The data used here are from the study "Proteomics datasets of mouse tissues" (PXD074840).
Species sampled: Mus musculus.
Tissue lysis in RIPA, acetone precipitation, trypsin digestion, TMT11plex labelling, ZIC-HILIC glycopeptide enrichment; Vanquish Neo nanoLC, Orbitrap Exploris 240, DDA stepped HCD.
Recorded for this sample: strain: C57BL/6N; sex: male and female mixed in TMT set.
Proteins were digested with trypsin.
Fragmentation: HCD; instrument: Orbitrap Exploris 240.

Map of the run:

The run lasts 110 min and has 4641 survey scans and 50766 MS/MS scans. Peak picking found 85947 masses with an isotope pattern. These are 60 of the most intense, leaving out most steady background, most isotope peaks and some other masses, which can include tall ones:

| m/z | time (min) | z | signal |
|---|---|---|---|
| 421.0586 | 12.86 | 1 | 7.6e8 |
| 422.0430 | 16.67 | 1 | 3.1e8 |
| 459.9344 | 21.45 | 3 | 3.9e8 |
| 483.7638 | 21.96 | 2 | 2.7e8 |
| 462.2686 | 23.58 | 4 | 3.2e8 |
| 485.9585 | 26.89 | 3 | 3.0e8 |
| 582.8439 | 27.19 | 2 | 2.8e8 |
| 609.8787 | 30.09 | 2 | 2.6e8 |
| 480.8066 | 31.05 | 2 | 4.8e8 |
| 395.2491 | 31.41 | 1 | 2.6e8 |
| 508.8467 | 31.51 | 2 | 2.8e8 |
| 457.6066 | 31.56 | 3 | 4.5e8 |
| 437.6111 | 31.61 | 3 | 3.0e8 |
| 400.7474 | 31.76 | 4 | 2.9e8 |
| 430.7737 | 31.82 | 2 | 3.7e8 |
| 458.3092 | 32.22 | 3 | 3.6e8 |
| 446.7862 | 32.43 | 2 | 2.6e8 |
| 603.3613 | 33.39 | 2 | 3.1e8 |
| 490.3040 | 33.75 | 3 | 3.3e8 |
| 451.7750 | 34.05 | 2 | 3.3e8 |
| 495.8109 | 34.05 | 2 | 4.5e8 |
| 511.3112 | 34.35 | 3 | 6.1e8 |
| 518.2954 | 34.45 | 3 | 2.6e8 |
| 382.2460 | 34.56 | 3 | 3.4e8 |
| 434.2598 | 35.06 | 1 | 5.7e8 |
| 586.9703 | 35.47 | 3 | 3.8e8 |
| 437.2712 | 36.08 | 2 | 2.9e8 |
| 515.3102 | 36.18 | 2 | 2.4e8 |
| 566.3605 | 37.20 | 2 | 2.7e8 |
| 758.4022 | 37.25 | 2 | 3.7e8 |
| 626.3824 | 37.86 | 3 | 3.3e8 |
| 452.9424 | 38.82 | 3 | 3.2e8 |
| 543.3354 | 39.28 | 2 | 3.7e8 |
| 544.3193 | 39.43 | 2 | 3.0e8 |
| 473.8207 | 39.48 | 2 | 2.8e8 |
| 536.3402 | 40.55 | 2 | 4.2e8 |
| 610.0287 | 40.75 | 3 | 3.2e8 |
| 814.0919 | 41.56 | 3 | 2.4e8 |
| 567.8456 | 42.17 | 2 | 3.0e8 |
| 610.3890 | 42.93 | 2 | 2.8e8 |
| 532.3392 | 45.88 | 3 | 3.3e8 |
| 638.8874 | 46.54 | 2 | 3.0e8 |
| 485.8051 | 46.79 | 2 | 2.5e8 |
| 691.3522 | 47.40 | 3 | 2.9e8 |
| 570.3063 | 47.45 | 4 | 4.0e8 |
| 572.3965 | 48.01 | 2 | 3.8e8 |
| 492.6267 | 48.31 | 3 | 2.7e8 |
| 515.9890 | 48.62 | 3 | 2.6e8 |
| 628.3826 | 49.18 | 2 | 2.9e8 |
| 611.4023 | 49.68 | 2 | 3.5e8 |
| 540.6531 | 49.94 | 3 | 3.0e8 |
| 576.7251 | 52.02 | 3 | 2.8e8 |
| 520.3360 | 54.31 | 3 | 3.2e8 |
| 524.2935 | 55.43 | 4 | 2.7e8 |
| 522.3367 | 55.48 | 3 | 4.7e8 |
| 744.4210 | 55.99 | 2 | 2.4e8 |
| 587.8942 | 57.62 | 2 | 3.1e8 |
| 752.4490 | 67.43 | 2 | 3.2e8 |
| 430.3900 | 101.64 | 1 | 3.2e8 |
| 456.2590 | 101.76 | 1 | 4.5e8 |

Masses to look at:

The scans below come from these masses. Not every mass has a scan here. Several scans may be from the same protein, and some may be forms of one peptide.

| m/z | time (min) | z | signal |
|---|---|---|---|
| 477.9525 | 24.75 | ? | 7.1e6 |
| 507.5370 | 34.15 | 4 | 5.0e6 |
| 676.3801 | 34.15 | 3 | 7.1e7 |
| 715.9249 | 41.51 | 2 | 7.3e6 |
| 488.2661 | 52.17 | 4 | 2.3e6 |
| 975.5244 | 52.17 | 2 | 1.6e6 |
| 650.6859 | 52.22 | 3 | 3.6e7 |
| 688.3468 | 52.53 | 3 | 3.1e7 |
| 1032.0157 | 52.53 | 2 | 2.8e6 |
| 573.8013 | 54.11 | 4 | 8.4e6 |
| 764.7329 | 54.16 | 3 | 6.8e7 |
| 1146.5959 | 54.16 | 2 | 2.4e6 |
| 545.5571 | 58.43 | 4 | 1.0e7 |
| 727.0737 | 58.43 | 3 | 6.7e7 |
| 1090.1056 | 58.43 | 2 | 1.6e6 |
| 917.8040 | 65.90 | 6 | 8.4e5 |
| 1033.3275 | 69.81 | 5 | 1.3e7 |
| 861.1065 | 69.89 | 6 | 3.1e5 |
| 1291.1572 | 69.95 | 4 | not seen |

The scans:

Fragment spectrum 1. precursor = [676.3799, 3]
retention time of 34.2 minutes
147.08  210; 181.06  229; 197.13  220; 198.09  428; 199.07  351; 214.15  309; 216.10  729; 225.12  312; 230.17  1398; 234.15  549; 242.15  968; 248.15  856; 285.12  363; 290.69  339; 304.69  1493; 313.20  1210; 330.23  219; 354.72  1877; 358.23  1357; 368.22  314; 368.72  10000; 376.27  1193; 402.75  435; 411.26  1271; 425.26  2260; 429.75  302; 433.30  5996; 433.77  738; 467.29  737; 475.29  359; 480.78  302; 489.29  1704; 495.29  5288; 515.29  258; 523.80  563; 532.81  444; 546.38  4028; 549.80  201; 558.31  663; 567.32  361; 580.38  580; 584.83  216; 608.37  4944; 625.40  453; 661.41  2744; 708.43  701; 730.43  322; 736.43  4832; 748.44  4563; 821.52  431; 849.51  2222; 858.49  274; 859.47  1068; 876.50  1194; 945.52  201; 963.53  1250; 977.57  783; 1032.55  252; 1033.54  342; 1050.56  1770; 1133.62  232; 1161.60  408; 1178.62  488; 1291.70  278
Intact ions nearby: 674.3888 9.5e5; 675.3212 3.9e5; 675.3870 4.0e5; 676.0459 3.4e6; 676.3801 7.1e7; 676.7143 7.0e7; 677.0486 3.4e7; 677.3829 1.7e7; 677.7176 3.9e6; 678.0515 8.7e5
Best hit: [+229.1629]-QHLQIQSSQSDLGK[+229.1629], probability 0.99
Source protein: Glycine N-acyltransferase-like protein Keg1 (Keg1, Q9DCY0)
Matched peaks:
m/z 198.09: internal-QS-H2O
m/z 214.15: internal-LQ-CO
m/z 216.10: internal-QS
m/z 230.17: cleaved tag
m/z 242.15: internal-LQ
m/z 248.15: b2++
m/z 304.69: b3++
m/z 330.23: a1
m/z 358.23: b1
m/z 368.72: b4++
m/z 376.27: y1
m/z 425.26: b5++
m/z 429.75: y6-H2O++
m/z 433.30: y2
m/z 467.29: a2
m/z 480.78: b6-NH3++
m/z 489.29: b6++
m/z 495.29: b2
m/z 523.80: b7-H2O++
m/z 532.81: b7++
m/z 546.38: y3
m/z 567.32: b8-H2O++
m/z 580.38: a3
m/z 608.37: b3
m/z 661.41: y4
m/z 708.43: a4
m/z 730.43: y5-H2O
m/z 736.43: b4
m/z 748.44: y5
m/z 821.52: a5
m/z 849.51: b5
m/z 858.49: y6-H2O
m/z 859.47: y6-NH3
m/z 876.50: y6
m/z 945.52: y7-H2O
m/z 963.53: y7
m/z 977.57: b6
m/z 1032.55: y8-H2O
m/z 1033.54: y8-NH3
m/z 1050.56: y8
m/z 1133.62: b8-H2O
m/z 1161.60: y9-NH3
m/z 1178.62: y9
m/z 1291.70: y10

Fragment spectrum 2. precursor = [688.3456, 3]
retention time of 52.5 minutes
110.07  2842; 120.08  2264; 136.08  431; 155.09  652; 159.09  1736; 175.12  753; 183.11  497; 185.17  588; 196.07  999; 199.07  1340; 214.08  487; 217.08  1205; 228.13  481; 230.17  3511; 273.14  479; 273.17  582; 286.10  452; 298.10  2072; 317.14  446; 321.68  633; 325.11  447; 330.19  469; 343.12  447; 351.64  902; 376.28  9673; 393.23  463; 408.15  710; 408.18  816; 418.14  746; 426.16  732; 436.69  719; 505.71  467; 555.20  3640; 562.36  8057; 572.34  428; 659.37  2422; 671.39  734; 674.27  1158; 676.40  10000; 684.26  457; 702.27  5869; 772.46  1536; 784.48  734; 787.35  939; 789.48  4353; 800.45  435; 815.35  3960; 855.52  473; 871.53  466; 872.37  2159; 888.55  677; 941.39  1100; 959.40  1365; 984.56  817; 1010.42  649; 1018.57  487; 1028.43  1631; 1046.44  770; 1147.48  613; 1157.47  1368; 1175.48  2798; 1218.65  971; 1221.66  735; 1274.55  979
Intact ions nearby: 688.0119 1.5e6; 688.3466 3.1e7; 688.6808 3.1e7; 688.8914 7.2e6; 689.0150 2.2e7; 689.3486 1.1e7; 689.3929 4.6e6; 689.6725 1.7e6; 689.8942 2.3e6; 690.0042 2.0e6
Best hit: HC[+57.0215]QEFLGSSEVINWK[+229.1629], probability 0.99
Source protein: Glycine N-acyltransferase-like protein Keg1 (Keg1, Q9DCY0)
Matched peaks:
m/z 110.07: H immonium
m/z 120.08: F immonium
m/z 159.09: W immonium
m/z 199.07: internal-SE-H2O
m/z 217.08: internal-SE
m/z 228.13: internal-IN
m/z 230.17: cleaved tag
m/z 273.17: y2-NH3++
m/z 298.10: b2
m/z 330.19: y3-NH3++
m/z 343.12: b5-NH3++
m/z 351.64: b5++
m/z 376.28: y1
m/z 408.15: b3-H2O
m/z 408.18: b6++
m/z 418.14: internal-C[+57.0215]QE
m/z 426.16: b3
m/z 436.69: b7++
m/z 555.20: b4
m/z 562.36: y2
m/z 659.37: y3-NH3
m/z 674.27: a5
m/z 676.40: y3
m/z 684.26: b5-H2O
m/z 702.27: b5
m/z 772.46: y4-NH3
m/z 787.35: a6
m/z 789.48: y4
m/z 815.35: b6
m/z 871.53: y5-NH3
m/z 872.37: b7
m/z 888.55: y5
m/z 941.39: b8-H2O
m/z 959.40: b8
m/z 1028.43: b9-H2O
m/z 1046.44: b9
m/z 1147.48: a10
m/z 1157.47: b10-H2O
m/z 1175.48: b10
m/z 1274.55: b11

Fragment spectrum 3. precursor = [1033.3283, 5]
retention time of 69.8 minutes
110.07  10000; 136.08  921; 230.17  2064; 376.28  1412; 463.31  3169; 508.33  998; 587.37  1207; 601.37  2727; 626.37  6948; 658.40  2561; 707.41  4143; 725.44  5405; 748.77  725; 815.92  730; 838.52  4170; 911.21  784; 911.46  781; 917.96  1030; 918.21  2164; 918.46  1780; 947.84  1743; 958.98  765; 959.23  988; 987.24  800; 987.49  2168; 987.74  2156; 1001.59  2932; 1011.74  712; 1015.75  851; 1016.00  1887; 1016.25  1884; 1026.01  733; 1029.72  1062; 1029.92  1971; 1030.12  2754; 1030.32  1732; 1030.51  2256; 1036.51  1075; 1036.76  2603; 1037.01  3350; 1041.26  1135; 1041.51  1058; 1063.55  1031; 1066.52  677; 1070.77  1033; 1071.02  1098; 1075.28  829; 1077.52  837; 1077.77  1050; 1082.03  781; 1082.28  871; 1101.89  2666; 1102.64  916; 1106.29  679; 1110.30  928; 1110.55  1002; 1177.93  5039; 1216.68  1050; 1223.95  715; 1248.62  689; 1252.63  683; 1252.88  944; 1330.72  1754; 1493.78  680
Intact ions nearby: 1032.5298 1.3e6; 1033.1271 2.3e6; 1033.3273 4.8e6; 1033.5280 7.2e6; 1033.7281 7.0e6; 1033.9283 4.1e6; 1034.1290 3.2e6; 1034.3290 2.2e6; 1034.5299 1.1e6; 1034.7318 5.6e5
Best hit: [+229.1629]-TLVDK[+229.1629]WPDFNTVVIRPQEEDMTDDLDHYNNTYLVYSK[+229.1629] at M+1, probability 0.98
Source protein: Glycine N-acyltransferase-like protein Keg1 (Keg1, Q9DCY0)
Matched peaks:
m/z 110.07: H immonium
m/z 136.08: Y immonium
m/z 230.17: cleaved tag
m/z 376.28: y1
m/z 463.31: y2
m/z 508.33: b5++
m/z 601.37: b6++
m/z 626.37: y3
m/z 658.40: b4
m/z 707.41: b8++
m/z 725.44: y4
m/z 815.92: y11++
m/z 838.52: y5
m/z 947.84: b20+++
m/z 987.49: y14++
m/z 1001.59: y6
m/z 1029.72: precursor-NH3^5
m/z 1029.92: precursor-NH3^5 isotope
m/z 1030.12: precursor-NH3^5 2nd isotope
m/z 1030.32: precursor-NH3^5 3rd isotope
m/z 1063.55: b23+++
m/z 1101.89: b24+++
m/z 1102.64: y7
m/z 1177.93: b26+++
m/z 1216.68: y8
m/z 1330.72: y9
m/z 1493.78: y10

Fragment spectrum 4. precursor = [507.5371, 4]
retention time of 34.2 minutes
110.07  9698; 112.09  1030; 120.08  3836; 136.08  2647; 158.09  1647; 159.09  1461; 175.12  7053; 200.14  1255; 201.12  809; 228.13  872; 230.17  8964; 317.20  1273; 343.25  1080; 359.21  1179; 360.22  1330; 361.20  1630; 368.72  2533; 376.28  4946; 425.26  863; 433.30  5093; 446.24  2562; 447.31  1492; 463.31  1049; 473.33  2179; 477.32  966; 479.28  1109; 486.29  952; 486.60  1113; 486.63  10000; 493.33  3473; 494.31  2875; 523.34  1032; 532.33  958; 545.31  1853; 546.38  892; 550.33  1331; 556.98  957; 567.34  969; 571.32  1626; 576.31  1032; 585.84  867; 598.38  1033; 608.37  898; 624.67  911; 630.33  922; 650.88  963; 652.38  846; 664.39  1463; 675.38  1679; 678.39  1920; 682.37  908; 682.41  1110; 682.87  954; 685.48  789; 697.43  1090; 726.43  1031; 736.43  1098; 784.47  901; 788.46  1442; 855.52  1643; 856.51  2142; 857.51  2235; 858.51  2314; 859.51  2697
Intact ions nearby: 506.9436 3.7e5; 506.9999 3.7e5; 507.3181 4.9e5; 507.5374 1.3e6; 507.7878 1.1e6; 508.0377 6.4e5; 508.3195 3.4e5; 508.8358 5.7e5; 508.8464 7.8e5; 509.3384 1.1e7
The same neutral mass as scan 1, at another charge and at about the same time. Recurring here: that scan's b3, b4, b4++, b5++, y1, y2 and y3.
Best hit: [+229.1629]-QHLQIQSSQSDLGK[+229.1629], probability 0.90
Source protein: Glycine N-acyltransferase-like protein Keg1 (Keg1, Q9DCY0)
Matched peaks:
m/z 110.07: H immonium
m/z 230.17: cleaved tag
m/z 368.72: b4++
m/z 376.28: y1
m/z 425.26: b5++
m/z 433.30: y2
m/z 546.38: y3
m/z 608.37: b3
m/z 736.43: b4

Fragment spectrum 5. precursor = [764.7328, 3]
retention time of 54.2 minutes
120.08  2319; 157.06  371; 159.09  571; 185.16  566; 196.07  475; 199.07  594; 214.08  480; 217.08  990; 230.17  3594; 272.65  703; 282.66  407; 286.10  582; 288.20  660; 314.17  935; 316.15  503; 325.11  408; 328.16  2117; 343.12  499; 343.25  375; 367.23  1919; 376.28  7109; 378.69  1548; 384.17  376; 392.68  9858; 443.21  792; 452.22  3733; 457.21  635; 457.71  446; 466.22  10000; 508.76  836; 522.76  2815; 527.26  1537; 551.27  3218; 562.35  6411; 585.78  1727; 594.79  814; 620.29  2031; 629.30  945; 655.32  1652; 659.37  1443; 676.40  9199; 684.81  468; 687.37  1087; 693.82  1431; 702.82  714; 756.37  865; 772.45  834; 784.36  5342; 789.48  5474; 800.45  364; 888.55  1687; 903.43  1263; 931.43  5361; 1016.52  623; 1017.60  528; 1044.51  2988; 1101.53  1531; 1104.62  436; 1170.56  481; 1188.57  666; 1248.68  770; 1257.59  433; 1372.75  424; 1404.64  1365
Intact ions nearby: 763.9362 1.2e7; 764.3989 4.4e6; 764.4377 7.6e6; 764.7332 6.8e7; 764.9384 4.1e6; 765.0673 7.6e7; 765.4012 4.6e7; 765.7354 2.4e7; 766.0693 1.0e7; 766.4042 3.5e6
Against scan 2, this peptide measures about 229.16 Da heavier. Shared peaks include scan 2's y1, y2, y3, y4 and y5. Moved by the same mass, divided by the ion's charge: that scan's b2 to 527.26, b3 to 655.32, b4 to 784.36, b5 to 931.43, b5++ to 466.22.
Best hit: [+229.1629]-HC[+57.0215]QEFLGSSEVINWK[+229.1629], probability 0.99
Source protein: Glycine N-acyltransferase-like protein Keg1 (Keg1, Q9DCY0)
Matched peaks:
m/z 120.08: F immonium
m/z 159.09: W immonium
m/z 199.07: internal-SE-H2O
m/z 217.08: internal-SE
m/z 230.17: cleaved tag
m/z 316.15: internal-SEV
m/z 328.16: b3++
m/z 367.23: b1
m/z 376.28: y1
m/z 384.17: b4-NH3++
m/z 392.68: b4++
m/z 457.21: b5-H2O++
m/z 457.71: b5-NH3++
m/z 466.22: b5++
m/z 522.76: b6++
m/z 527.26: b2
m/z 551.27: b7++
m/z 562.35: y2
m/z 585.78: b8-H2O++
m/z 594.79: b8++
m/z 629.30: b9-H2O++
m/z 655.32: b3
m/z 659.37: y3-NH3
m/z 676.40: y3
m/z 693.82: b10-H2O++
m/z 702.82: b10++
m/z 756.37: a4
m/z 772.45: y4-NH3
m/z 784.36: b4
m/z 789.48: y4
m/z 888.55: y5
m/z 903.43: a5
m/z 931.43: b5
m/z 1016.52: a6
m/z 1017.60: y6
m/z 1044.51: b6
m/z 1101.53: b7
m/z 1104.62: y7
m/z 1170.56: b8-H2O
m/z 1188.57: b8
m/z 1248.68: y9
m/z 1257.59: b9-H2O
m/z 1404.64: b10

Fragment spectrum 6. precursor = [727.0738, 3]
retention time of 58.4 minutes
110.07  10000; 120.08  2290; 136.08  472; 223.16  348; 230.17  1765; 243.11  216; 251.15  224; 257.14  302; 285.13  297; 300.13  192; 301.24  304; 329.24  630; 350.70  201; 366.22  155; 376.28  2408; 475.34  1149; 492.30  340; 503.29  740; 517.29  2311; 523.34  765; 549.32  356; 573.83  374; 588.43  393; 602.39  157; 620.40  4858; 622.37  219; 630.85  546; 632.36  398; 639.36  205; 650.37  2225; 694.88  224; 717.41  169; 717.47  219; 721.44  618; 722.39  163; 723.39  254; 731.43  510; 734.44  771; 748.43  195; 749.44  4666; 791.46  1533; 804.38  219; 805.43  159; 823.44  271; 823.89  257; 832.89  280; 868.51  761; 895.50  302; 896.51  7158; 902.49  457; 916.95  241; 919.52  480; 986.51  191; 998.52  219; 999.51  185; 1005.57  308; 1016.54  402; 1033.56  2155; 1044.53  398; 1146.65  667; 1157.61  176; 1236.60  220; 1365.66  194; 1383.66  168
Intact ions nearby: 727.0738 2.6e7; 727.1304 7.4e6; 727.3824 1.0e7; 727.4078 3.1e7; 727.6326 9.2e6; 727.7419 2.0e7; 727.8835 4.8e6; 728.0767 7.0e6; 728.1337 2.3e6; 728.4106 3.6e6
Best hit: [+229.1629]-VYGTVFHINQGNPFK[+229.1629], probability 0.99
Source protein: Glycine N-acyltransferase-like protein Keg1 (Keg1, Q9DCY0)
Matched peaks:
m/z 110.07: H immonium
m/z 120.08: F immonium
m/z 136.08: Y immonium
m/z 223.16: internal-HI-CO
m/z 230.17: cleaved tag
m/z 243.11: internal-NQ
m/z 251.15: internal-HI
m/z 257.14: internal-FH-CO
m/z 285.13: internal-FH
m/z 300.13: internal-NQG
m/z 301.24: a1
m/z 329.24: b1
m/z 376.28: y1
m/z 492.30: b2
m/z 517.29: b7++
m/z 523.34: y2
m/z 549.32: b3
m/z 573.83: b8++
m/z 602.39: y3-H2O
m/z 620.40: y3
m/z 622.37: a4
m/z 630.85: b9++
m/z 632.36: b4-H2O
m/z 650.37: b4
m/z 694.88: b10++
m/z 717.41: y4-NH3
m/z 721.44: a5
m/z 723.39: b11++
m/z 731.43: b5-H2O
m/z 734.44: y4
m/z 749.44: b5
m/z 791.46: y5
m/z 868.51: a6
m/z 896.51: b6
m/z 902.49: y6-NH3
m/z 919.52: y6
m/z 1005.57: a7
m/z 1016.54: y7-NH3
m/z 1033.56: b7
m/z 1146.65: b8
Probable second peptide in the scan: [+229.1629]-DYLTTYYSFHSGPVAEQEIVK[+229.1629] [z=4] - y2 475.34, y3 588.43, y4 717.47, b4 722.39, b5 823.44, b6 986.51, b8 1236.60, b9 1383.66

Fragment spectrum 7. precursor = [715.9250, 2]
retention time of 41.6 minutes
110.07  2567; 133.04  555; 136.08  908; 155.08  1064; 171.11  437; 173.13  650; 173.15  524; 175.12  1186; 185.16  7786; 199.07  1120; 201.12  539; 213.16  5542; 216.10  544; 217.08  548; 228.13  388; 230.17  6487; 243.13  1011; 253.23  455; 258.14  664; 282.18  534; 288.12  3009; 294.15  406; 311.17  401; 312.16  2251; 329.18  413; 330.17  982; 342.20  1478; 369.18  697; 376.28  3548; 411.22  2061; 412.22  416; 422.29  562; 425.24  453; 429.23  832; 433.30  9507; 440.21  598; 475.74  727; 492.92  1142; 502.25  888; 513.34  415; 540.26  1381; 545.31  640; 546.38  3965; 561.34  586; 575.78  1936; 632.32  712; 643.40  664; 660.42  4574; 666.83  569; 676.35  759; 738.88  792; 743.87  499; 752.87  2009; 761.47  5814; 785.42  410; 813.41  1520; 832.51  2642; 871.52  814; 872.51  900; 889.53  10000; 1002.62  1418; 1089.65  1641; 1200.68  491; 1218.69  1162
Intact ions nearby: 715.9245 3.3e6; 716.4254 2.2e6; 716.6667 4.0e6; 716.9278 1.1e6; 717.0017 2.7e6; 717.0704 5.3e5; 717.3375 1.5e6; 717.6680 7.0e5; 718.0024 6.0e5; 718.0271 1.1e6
Best hit: VIESLGATNLGK[+229.1629], probability 0.99
Source protein: Glycine N-acyltransferase-like protein Keg1 (Keg1, Q9DCY0)
Matched peaks:
m/z 171.11: internal-LG
m/z 173.13: internal-SL-CO
m/z 185.16: a2
m/z 199.07: internal-ES-H2O
m/z 201.12: internal-SL
m/z 213.16: b2
m/z 216.10: internal-TN
m/z 217.08: internal-ES
m/z 228.13: internal-NL
m/z 230.17: cleaved tag
m/z 243.13: internal-IE
m/z 258.14: internal-SLG
m/z 311.17: internal-TNL-H2O
m/z 312.16: internal-IES-H2O
m/z 329.18: internal-TNL
m/z 330.17: internal-IES
m/z 342.20: b3
m/z 376.28: y1
m/z 411.22: b4-H2O
m/z 429.23: b4
m/z 433.30: y2
m/z 546.38: y3
m/z 643.40: y4-NH3
m/z 660.42: y4
m/z 761.47: y5
m/z 832.51: y6
m/z 871.52: y7-H2O
m/z 872.51: y7-NH3
m/z 889.53: y7
m/z 1002.62: y8
m/z 1089.65: y9
m/z 1200.68: y10-H2O
m/z 1218.69: y10

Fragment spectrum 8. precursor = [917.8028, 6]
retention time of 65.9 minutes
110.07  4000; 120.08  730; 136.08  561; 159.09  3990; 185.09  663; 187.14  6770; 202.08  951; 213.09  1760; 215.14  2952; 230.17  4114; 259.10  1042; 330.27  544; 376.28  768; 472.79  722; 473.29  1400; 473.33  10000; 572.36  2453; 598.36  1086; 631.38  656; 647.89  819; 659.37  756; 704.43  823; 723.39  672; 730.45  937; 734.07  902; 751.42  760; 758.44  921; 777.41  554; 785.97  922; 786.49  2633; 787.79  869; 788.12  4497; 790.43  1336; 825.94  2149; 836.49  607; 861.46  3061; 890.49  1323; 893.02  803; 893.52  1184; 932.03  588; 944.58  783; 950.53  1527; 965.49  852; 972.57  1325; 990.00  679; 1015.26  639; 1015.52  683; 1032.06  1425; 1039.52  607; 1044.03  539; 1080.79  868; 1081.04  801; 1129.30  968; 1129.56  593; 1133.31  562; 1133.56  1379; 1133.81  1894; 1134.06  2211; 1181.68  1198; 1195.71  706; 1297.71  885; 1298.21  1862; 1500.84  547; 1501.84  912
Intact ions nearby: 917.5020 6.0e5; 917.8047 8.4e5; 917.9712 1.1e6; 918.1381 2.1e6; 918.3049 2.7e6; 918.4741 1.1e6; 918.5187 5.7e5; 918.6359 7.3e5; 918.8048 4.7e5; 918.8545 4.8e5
Best hit: TLVDK[+229.1629]WPDFNTVVIRPQEEDMTDDLDHYNNTYLVYSK[+229.1629]DPK[+229.1629], probability 0.90
Source protein: Glycine N-acyltransferase-like protein Keg1 (Keg1, Q9DCY0)
Matched peaks:
m/z 110.07: H immonium
m/z 120.08: F immonium
m/z 136.08: Y immonium
m/z 159.09: W immonium
m/z 185.09: internal-PD-CO
m/z 187.14: a2
m/z 213.09: internal-PD
m/z 215.14: b2
m/z 230.17: cleaved tag
m/z 376.28: y1
m/z 473.29: internal-DK[+229.1629]
m/z 473.33: y2
m/z 572.36: internal-VDK[+229.1629]
m/z 598.36: y6++
m/z 647.89: y7++
m/z 659.37: internal-DK[+229.1629]W
m/z 704.43: y8++
m/z 723.39: b10++
m/z 734.07: y14+++
m/z 758.44: internal-VDK[+229.1629]W
m/z 785.97: y9++
m/z 786.49: b5
m/z 836.49: y10++
m/z 893.52: y11++
m/z 944.58: a6
m/z 950.53: y12++
m/z 972.57: b6
m/z 1032.06: y13++
m/z 1195.71: y6

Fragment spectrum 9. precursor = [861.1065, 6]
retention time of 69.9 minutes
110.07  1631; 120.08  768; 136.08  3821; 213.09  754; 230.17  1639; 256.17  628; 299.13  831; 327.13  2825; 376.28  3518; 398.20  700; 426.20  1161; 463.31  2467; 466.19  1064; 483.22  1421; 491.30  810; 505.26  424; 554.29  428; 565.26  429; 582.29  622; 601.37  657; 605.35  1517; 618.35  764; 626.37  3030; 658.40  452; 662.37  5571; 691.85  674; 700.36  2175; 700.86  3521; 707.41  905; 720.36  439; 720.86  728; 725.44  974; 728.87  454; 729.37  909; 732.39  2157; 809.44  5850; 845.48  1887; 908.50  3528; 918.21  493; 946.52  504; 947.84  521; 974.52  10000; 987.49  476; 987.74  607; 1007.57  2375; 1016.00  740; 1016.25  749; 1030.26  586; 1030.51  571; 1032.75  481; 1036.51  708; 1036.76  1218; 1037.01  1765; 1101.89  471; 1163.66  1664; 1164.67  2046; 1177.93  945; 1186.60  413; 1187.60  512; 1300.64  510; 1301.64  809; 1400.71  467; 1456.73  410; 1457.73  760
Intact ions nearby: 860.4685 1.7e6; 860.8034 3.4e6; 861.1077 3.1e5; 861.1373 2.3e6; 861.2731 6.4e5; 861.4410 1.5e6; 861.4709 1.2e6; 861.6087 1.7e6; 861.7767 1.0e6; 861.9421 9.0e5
Best hit: [+229.1629]-TLVDK[+229.1629]WPDFNTVVIRPQEEDMTDDLDHYNNTYLVYSK[+229.1629], probability 0.90
Source protein: Glycine N-acyltransferase-like protein Keg1 (Keg1, Q9DCY0)
Matched peaks:
m/z 110.07: H immonium
m/z 120.08: F immonium
m/z 136.08: Y immonium
m/z 230.17: cleaved tag
m/z 376.28: y1
m/z 463.31: y2
m/z 601.37: b6++
m/z 626.37: y3
m/z 658.40: b4
m/z 707.41: b8++
m/z 725.44: y4
m/z 947.84: b20+++
m/z 987.49: y14++
m/z 1101.89: b24+++
m/z 1177.93: b26+++

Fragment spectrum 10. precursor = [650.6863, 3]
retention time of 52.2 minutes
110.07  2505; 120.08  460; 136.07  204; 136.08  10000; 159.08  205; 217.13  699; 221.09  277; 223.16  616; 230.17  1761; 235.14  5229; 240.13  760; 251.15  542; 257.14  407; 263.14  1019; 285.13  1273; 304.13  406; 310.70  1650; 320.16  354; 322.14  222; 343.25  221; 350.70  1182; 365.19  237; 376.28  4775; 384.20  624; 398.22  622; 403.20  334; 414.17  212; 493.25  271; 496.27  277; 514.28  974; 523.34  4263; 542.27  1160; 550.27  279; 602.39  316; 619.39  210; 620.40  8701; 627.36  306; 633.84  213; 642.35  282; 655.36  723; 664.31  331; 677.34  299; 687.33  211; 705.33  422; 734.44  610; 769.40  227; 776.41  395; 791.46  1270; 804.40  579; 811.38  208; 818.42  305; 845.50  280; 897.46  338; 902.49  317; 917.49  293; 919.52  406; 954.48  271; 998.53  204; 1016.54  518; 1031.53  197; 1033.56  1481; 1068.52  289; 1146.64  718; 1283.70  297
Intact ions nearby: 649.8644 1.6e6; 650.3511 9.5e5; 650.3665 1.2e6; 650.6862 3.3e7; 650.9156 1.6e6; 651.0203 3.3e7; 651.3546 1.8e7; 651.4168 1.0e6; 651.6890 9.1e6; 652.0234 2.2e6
Compared with scan 6, this peptide measures about 229.16 Da lighter. The peaks in common include that scan's y1, y2, y3, y4, y5 and y6. Moved by the same mass: scan 6's b2 to 263.14, b3 to 320.16, b7 to 804.40, b8 to 917.49.
Best hit: VYGTVFHINQGNPFK[+229.1629], probability 0.99
Source protein: Glycine N-acyltransferase-like protein Keg1 (Keg1, Q9DCY0)
Matched peaks:
m/z 110.07: H immonium
m/z 120.08: F immonium
m/z 136.08: Y immonium
m/z 159.08: internal-GT
m/z 221.09: internal-YG
m/z 223.16: internal-HI-CO
m/z 230.17: cleaved tag
m/z 235.14: a2
m/z 251.15: internal-HI
m/z 257.14: internal-FH-CO
m/z 263.14: b2
m/z 285.13: internal-FH
m/z 304.13: internal-YGT-H2O
m/z 310.70: y3++
m/z 320.16: b3
m/z 322.14: internal-YGT
m/z 365.19: internal-HIN
m/z 376.28: y1
m/z 384.20: internal-VFH
m/z 398.22: internal-FHI
m/z 403.20: b4-H2O
m/z 414.17: internal-NQGN
m/z 493.25: internal-HINQ
m/z 523.34: y2
m/z 602.39: y3-H2O
m/z 620.40: y3
m/z 633.84: y9-NH3++
m/z 642.35: y9++
m/z 734.44: y4
m/z 776.41: a7
m/z 791.46: y5
m/z 804.40: b7
m/z 902.49: y6-NH3
m/z 917.49: b8
m/z 919.52: y6
m/z 1016.54: y7-NH3
m/z 1031.53: b9
m/z 1033.56: y7
m/z 1146.64: y8
m/z 1283.70: y9

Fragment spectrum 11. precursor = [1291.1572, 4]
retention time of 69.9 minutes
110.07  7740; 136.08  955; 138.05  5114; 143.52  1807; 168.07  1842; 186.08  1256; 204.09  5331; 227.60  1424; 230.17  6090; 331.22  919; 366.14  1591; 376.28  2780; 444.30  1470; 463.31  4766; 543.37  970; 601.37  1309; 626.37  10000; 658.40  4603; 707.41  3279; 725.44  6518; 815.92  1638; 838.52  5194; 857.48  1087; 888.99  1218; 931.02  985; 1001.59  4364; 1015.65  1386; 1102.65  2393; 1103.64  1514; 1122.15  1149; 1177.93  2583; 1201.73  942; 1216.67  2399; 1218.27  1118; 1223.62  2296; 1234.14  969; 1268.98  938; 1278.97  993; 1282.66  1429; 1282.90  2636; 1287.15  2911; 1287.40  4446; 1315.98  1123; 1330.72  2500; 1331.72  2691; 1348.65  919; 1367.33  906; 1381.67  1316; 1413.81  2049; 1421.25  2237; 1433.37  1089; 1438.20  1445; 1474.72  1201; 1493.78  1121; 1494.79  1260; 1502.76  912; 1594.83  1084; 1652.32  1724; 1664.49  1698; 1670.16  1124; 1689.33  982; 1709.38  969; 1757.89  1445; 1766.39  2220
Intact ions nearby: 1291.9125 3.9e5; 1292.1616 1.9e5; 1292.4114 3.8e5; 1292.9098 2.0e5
Same neutral mass as scan 9, at another charge and at about the same time. Shared peaks include scan 9's b4, b6++, b8++, b26+++, y1, y2, y3 and y4.
Best hit: [+229.1629]-TLVDK[+229.1629]WPDFNTVVIRPQEEDMTDDLDHYNNTYLVYSK[+229.1629], probability 0.99
Source protein: Glycine N-acyltransferase-like protein Keg1 (Keg1, Q9DCY0)
Matched peaks:
m/z 110.07: H immonium
m/z 136.08: Y immonium
m/z 230.17: cleaved tag
m/z 331.22: b1
m/z 376.28: y1
m/z 444.30: b2
m/z 463.31: y2
m/z 543.37: b3
m/z 601.37: b6++
m/z 626.37: y3
m/z 658.40: b4
m/z 707.41: b8++
m/z 725.44: y4
m/z 815.92: y11++
m/z 838.52: y5
m/z 1001.59: y6
m/z 1015.65: b5
m/z 1122.15: b15++
m/z 1177.93: b26+++
m/z 1201.73: b6
m/z 1216.67: y8
m/z 1223.62: b27+++
m/z 1315.98: b29+++
m/z 1330.72: y9
m/z 1331.72: y9 isotope
m/z 1413.81: b8
m/z 1421.25: b20++
m/z 1493.78: y10
m/z 1494.79: y10 isotope
m/z 1594.83: b23++
m/z 1652.32: b24++
m/z 1757.89: b26-NH3++
m/z 1766.39: b26++

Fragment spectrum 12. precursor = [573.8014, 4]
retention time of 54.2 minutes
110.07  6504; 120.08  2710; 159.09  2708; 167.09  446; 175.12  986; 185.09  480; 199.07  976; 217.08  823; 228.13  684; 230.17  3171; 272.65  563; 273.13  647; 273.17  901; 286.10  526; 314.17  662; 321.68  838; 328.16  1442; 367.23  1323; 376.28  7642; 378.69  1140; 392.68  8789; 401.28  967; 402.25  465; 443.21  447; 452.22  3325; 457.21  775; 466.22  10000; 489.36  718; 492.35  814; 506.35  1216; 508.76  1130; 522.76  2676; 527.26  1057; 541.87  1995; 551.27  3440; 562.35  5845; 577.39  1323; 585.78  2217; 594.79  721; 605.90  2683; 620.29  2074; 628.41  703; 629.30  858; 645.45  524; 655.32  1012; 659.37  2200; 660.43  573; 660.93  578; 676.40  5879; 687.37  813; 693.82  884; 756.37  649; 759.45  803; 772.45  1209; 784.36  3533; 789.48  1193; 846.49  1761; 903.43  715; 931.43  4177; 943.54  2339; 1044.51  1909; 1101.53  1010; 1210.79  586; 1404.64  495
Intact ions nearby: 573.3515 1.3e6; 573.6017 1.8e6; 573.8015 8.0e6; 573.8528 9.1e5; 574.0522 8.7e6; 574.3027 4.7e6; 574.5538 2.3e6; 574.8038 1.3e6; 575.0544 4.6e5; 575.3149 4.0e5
Same neutral mass as scan 5, in a different charge state and at about the same time. The peaks in common include scan 5's b7, b7++, b8++, b10, y1, y2, y3 and y4.
Best hit: [+229.1629]-HC[+57.0215]QEFLGSSEVINWK[+229.1629], probability 0.99
Source protein: Glycine N-acyltransferase-like protein Keg1 (Keg1, Q9DCY0)
Matched peaks:
m/z 110.07: H immonium
m/z 120.08: F immonium
m/z 159.09: W immonium
m/z 199.07: internal-SE-H2O
m/z 217.08: internal-SE
m/z 228.13: internal-IN
m/z 230.17: cleaved tag
m/z 273.17: y2-NH3++
m/z 328.16: b3++
m/z 367.23: b1
m/z 376.28: y1
m/z 392.68: b4++
m/z 457.21: b5-H2O++
m/z 466.22: b5++
m/z 522.76: b6++
m/z 527.26: b2
m/z 551.27: b7++
m/z 562.35: y2
m/z 585.78: b8-H2O++
m/z 594.79: b8++
m/z 629.30: b9-H2O++
m/z 655.32: b3
m/z 659.37: y3-NH3
m/z 676.40: y3
m/z 693.82: b10-H2O++
m/z 756.37: a4
m/z 772.45: y4-NH3
m/z 784.36: b4
m/z 789.48: y4
m/z 903.43: a5
m/z 931.43: b5
m/z 1044.51: b6
m/z 1101.53: b7
m/z 1404.64: b10

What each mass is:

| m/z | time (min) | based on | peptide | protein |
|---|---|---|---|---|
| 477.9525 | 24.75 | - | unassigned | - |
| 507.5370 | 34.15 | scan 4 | [+229.1629]-QHLQIQSSQSDLGK[+229.1629] | Keg1 |
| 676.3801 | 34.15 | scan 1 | [+229.1629]-QHLQIQSSQSDLGK[+229.1629] | Keg1 |
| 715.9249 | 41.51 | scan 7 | VIESLGATNLGK[+229.1629] | Keg1 |
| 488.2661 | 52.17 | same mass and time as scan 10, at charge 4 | VYGTVFHINQGNPFK[+229.1629] | Keg1 |
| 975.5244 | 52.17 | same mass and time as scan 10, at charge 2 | VYGTVFHINQGNPFK[+229.1629] | Keg1 |
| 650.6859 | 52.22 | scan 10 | VYGTVFHINQGNPFK[+229.1629] | Keg1 |
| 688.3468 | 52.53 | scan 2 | HC[+57.0215]QEFLGSSEVINWK[+229.1629] | Keg1 |
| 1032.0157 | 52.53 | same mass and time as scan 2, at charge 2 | HC[+57.0215]QEFLGSSEVINWK[+229.1629] | Keg1 |
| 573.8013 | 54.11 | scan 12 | [+229.1629]-HC[+57.0215]QEFLGSSEVINWK[+229.1629] | Keg1 |
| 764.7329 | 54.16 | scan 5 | [+229.1629]-HC[+57.0215]QEFLGSSEVINWK[+229.1629] | Keg1 |
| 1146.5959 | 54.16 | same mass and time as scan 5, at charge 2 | [+229.1629]-HC[+57.0215]QEFLGSSEVINWK[+229.1629] | Keg1 |
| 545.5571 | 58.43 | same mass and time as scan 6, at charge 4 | [+229.1629]-VYGTVFHINQGNPFK[+229.1629] | Keg1 |
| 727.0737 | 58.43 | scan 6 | [+229.1629]-VYGTVFHINQGNPFK[+229.1629] | Keg1 |
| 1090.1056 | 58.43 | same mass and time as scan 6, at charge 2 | [+229.1629]-VYGTVFHINQGNPFK[+229.1629] | Keg1 |
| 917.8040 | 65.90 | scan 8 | TLVDK[+229.1629]WPDFNTVVIRPQEEDMTDDLDHYNNTYLVYSK[+229.1629]DPK[+229.1629] | Keg1 |
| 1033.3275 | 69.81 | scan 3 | [+229.1629]-TLVDK[+229.1629]WPDFNTVVIRPQEEDMTDDLDHYNNTYLVYSK[+229.1629] at M+1 | Keg1 |
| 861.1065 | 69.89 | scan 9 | [+229.1629]-TLVDK[+229.1629]WPDFNTVVIRPQEEDMTDDLDHYNNTYLVYSK[+229.1629] | Keg1 |
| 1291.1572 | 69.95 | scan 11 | [+229.1629]-TLVDK[+229.1629]WPDFNTVVIRPQEEDMTDDLDHYNNTYLVYSK[+229.1629] | Keg1 |

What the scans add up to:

- Scans 1, 2, 3, 4, 5, 6, 7, 8, 9, 10, 11 and 12: 6 peptides of Glycine N-acyltransferase-like protein Keg1 (Keg1, Q9DCY0). These scans cover residues 27-41 and 44-124 of its 295 residues.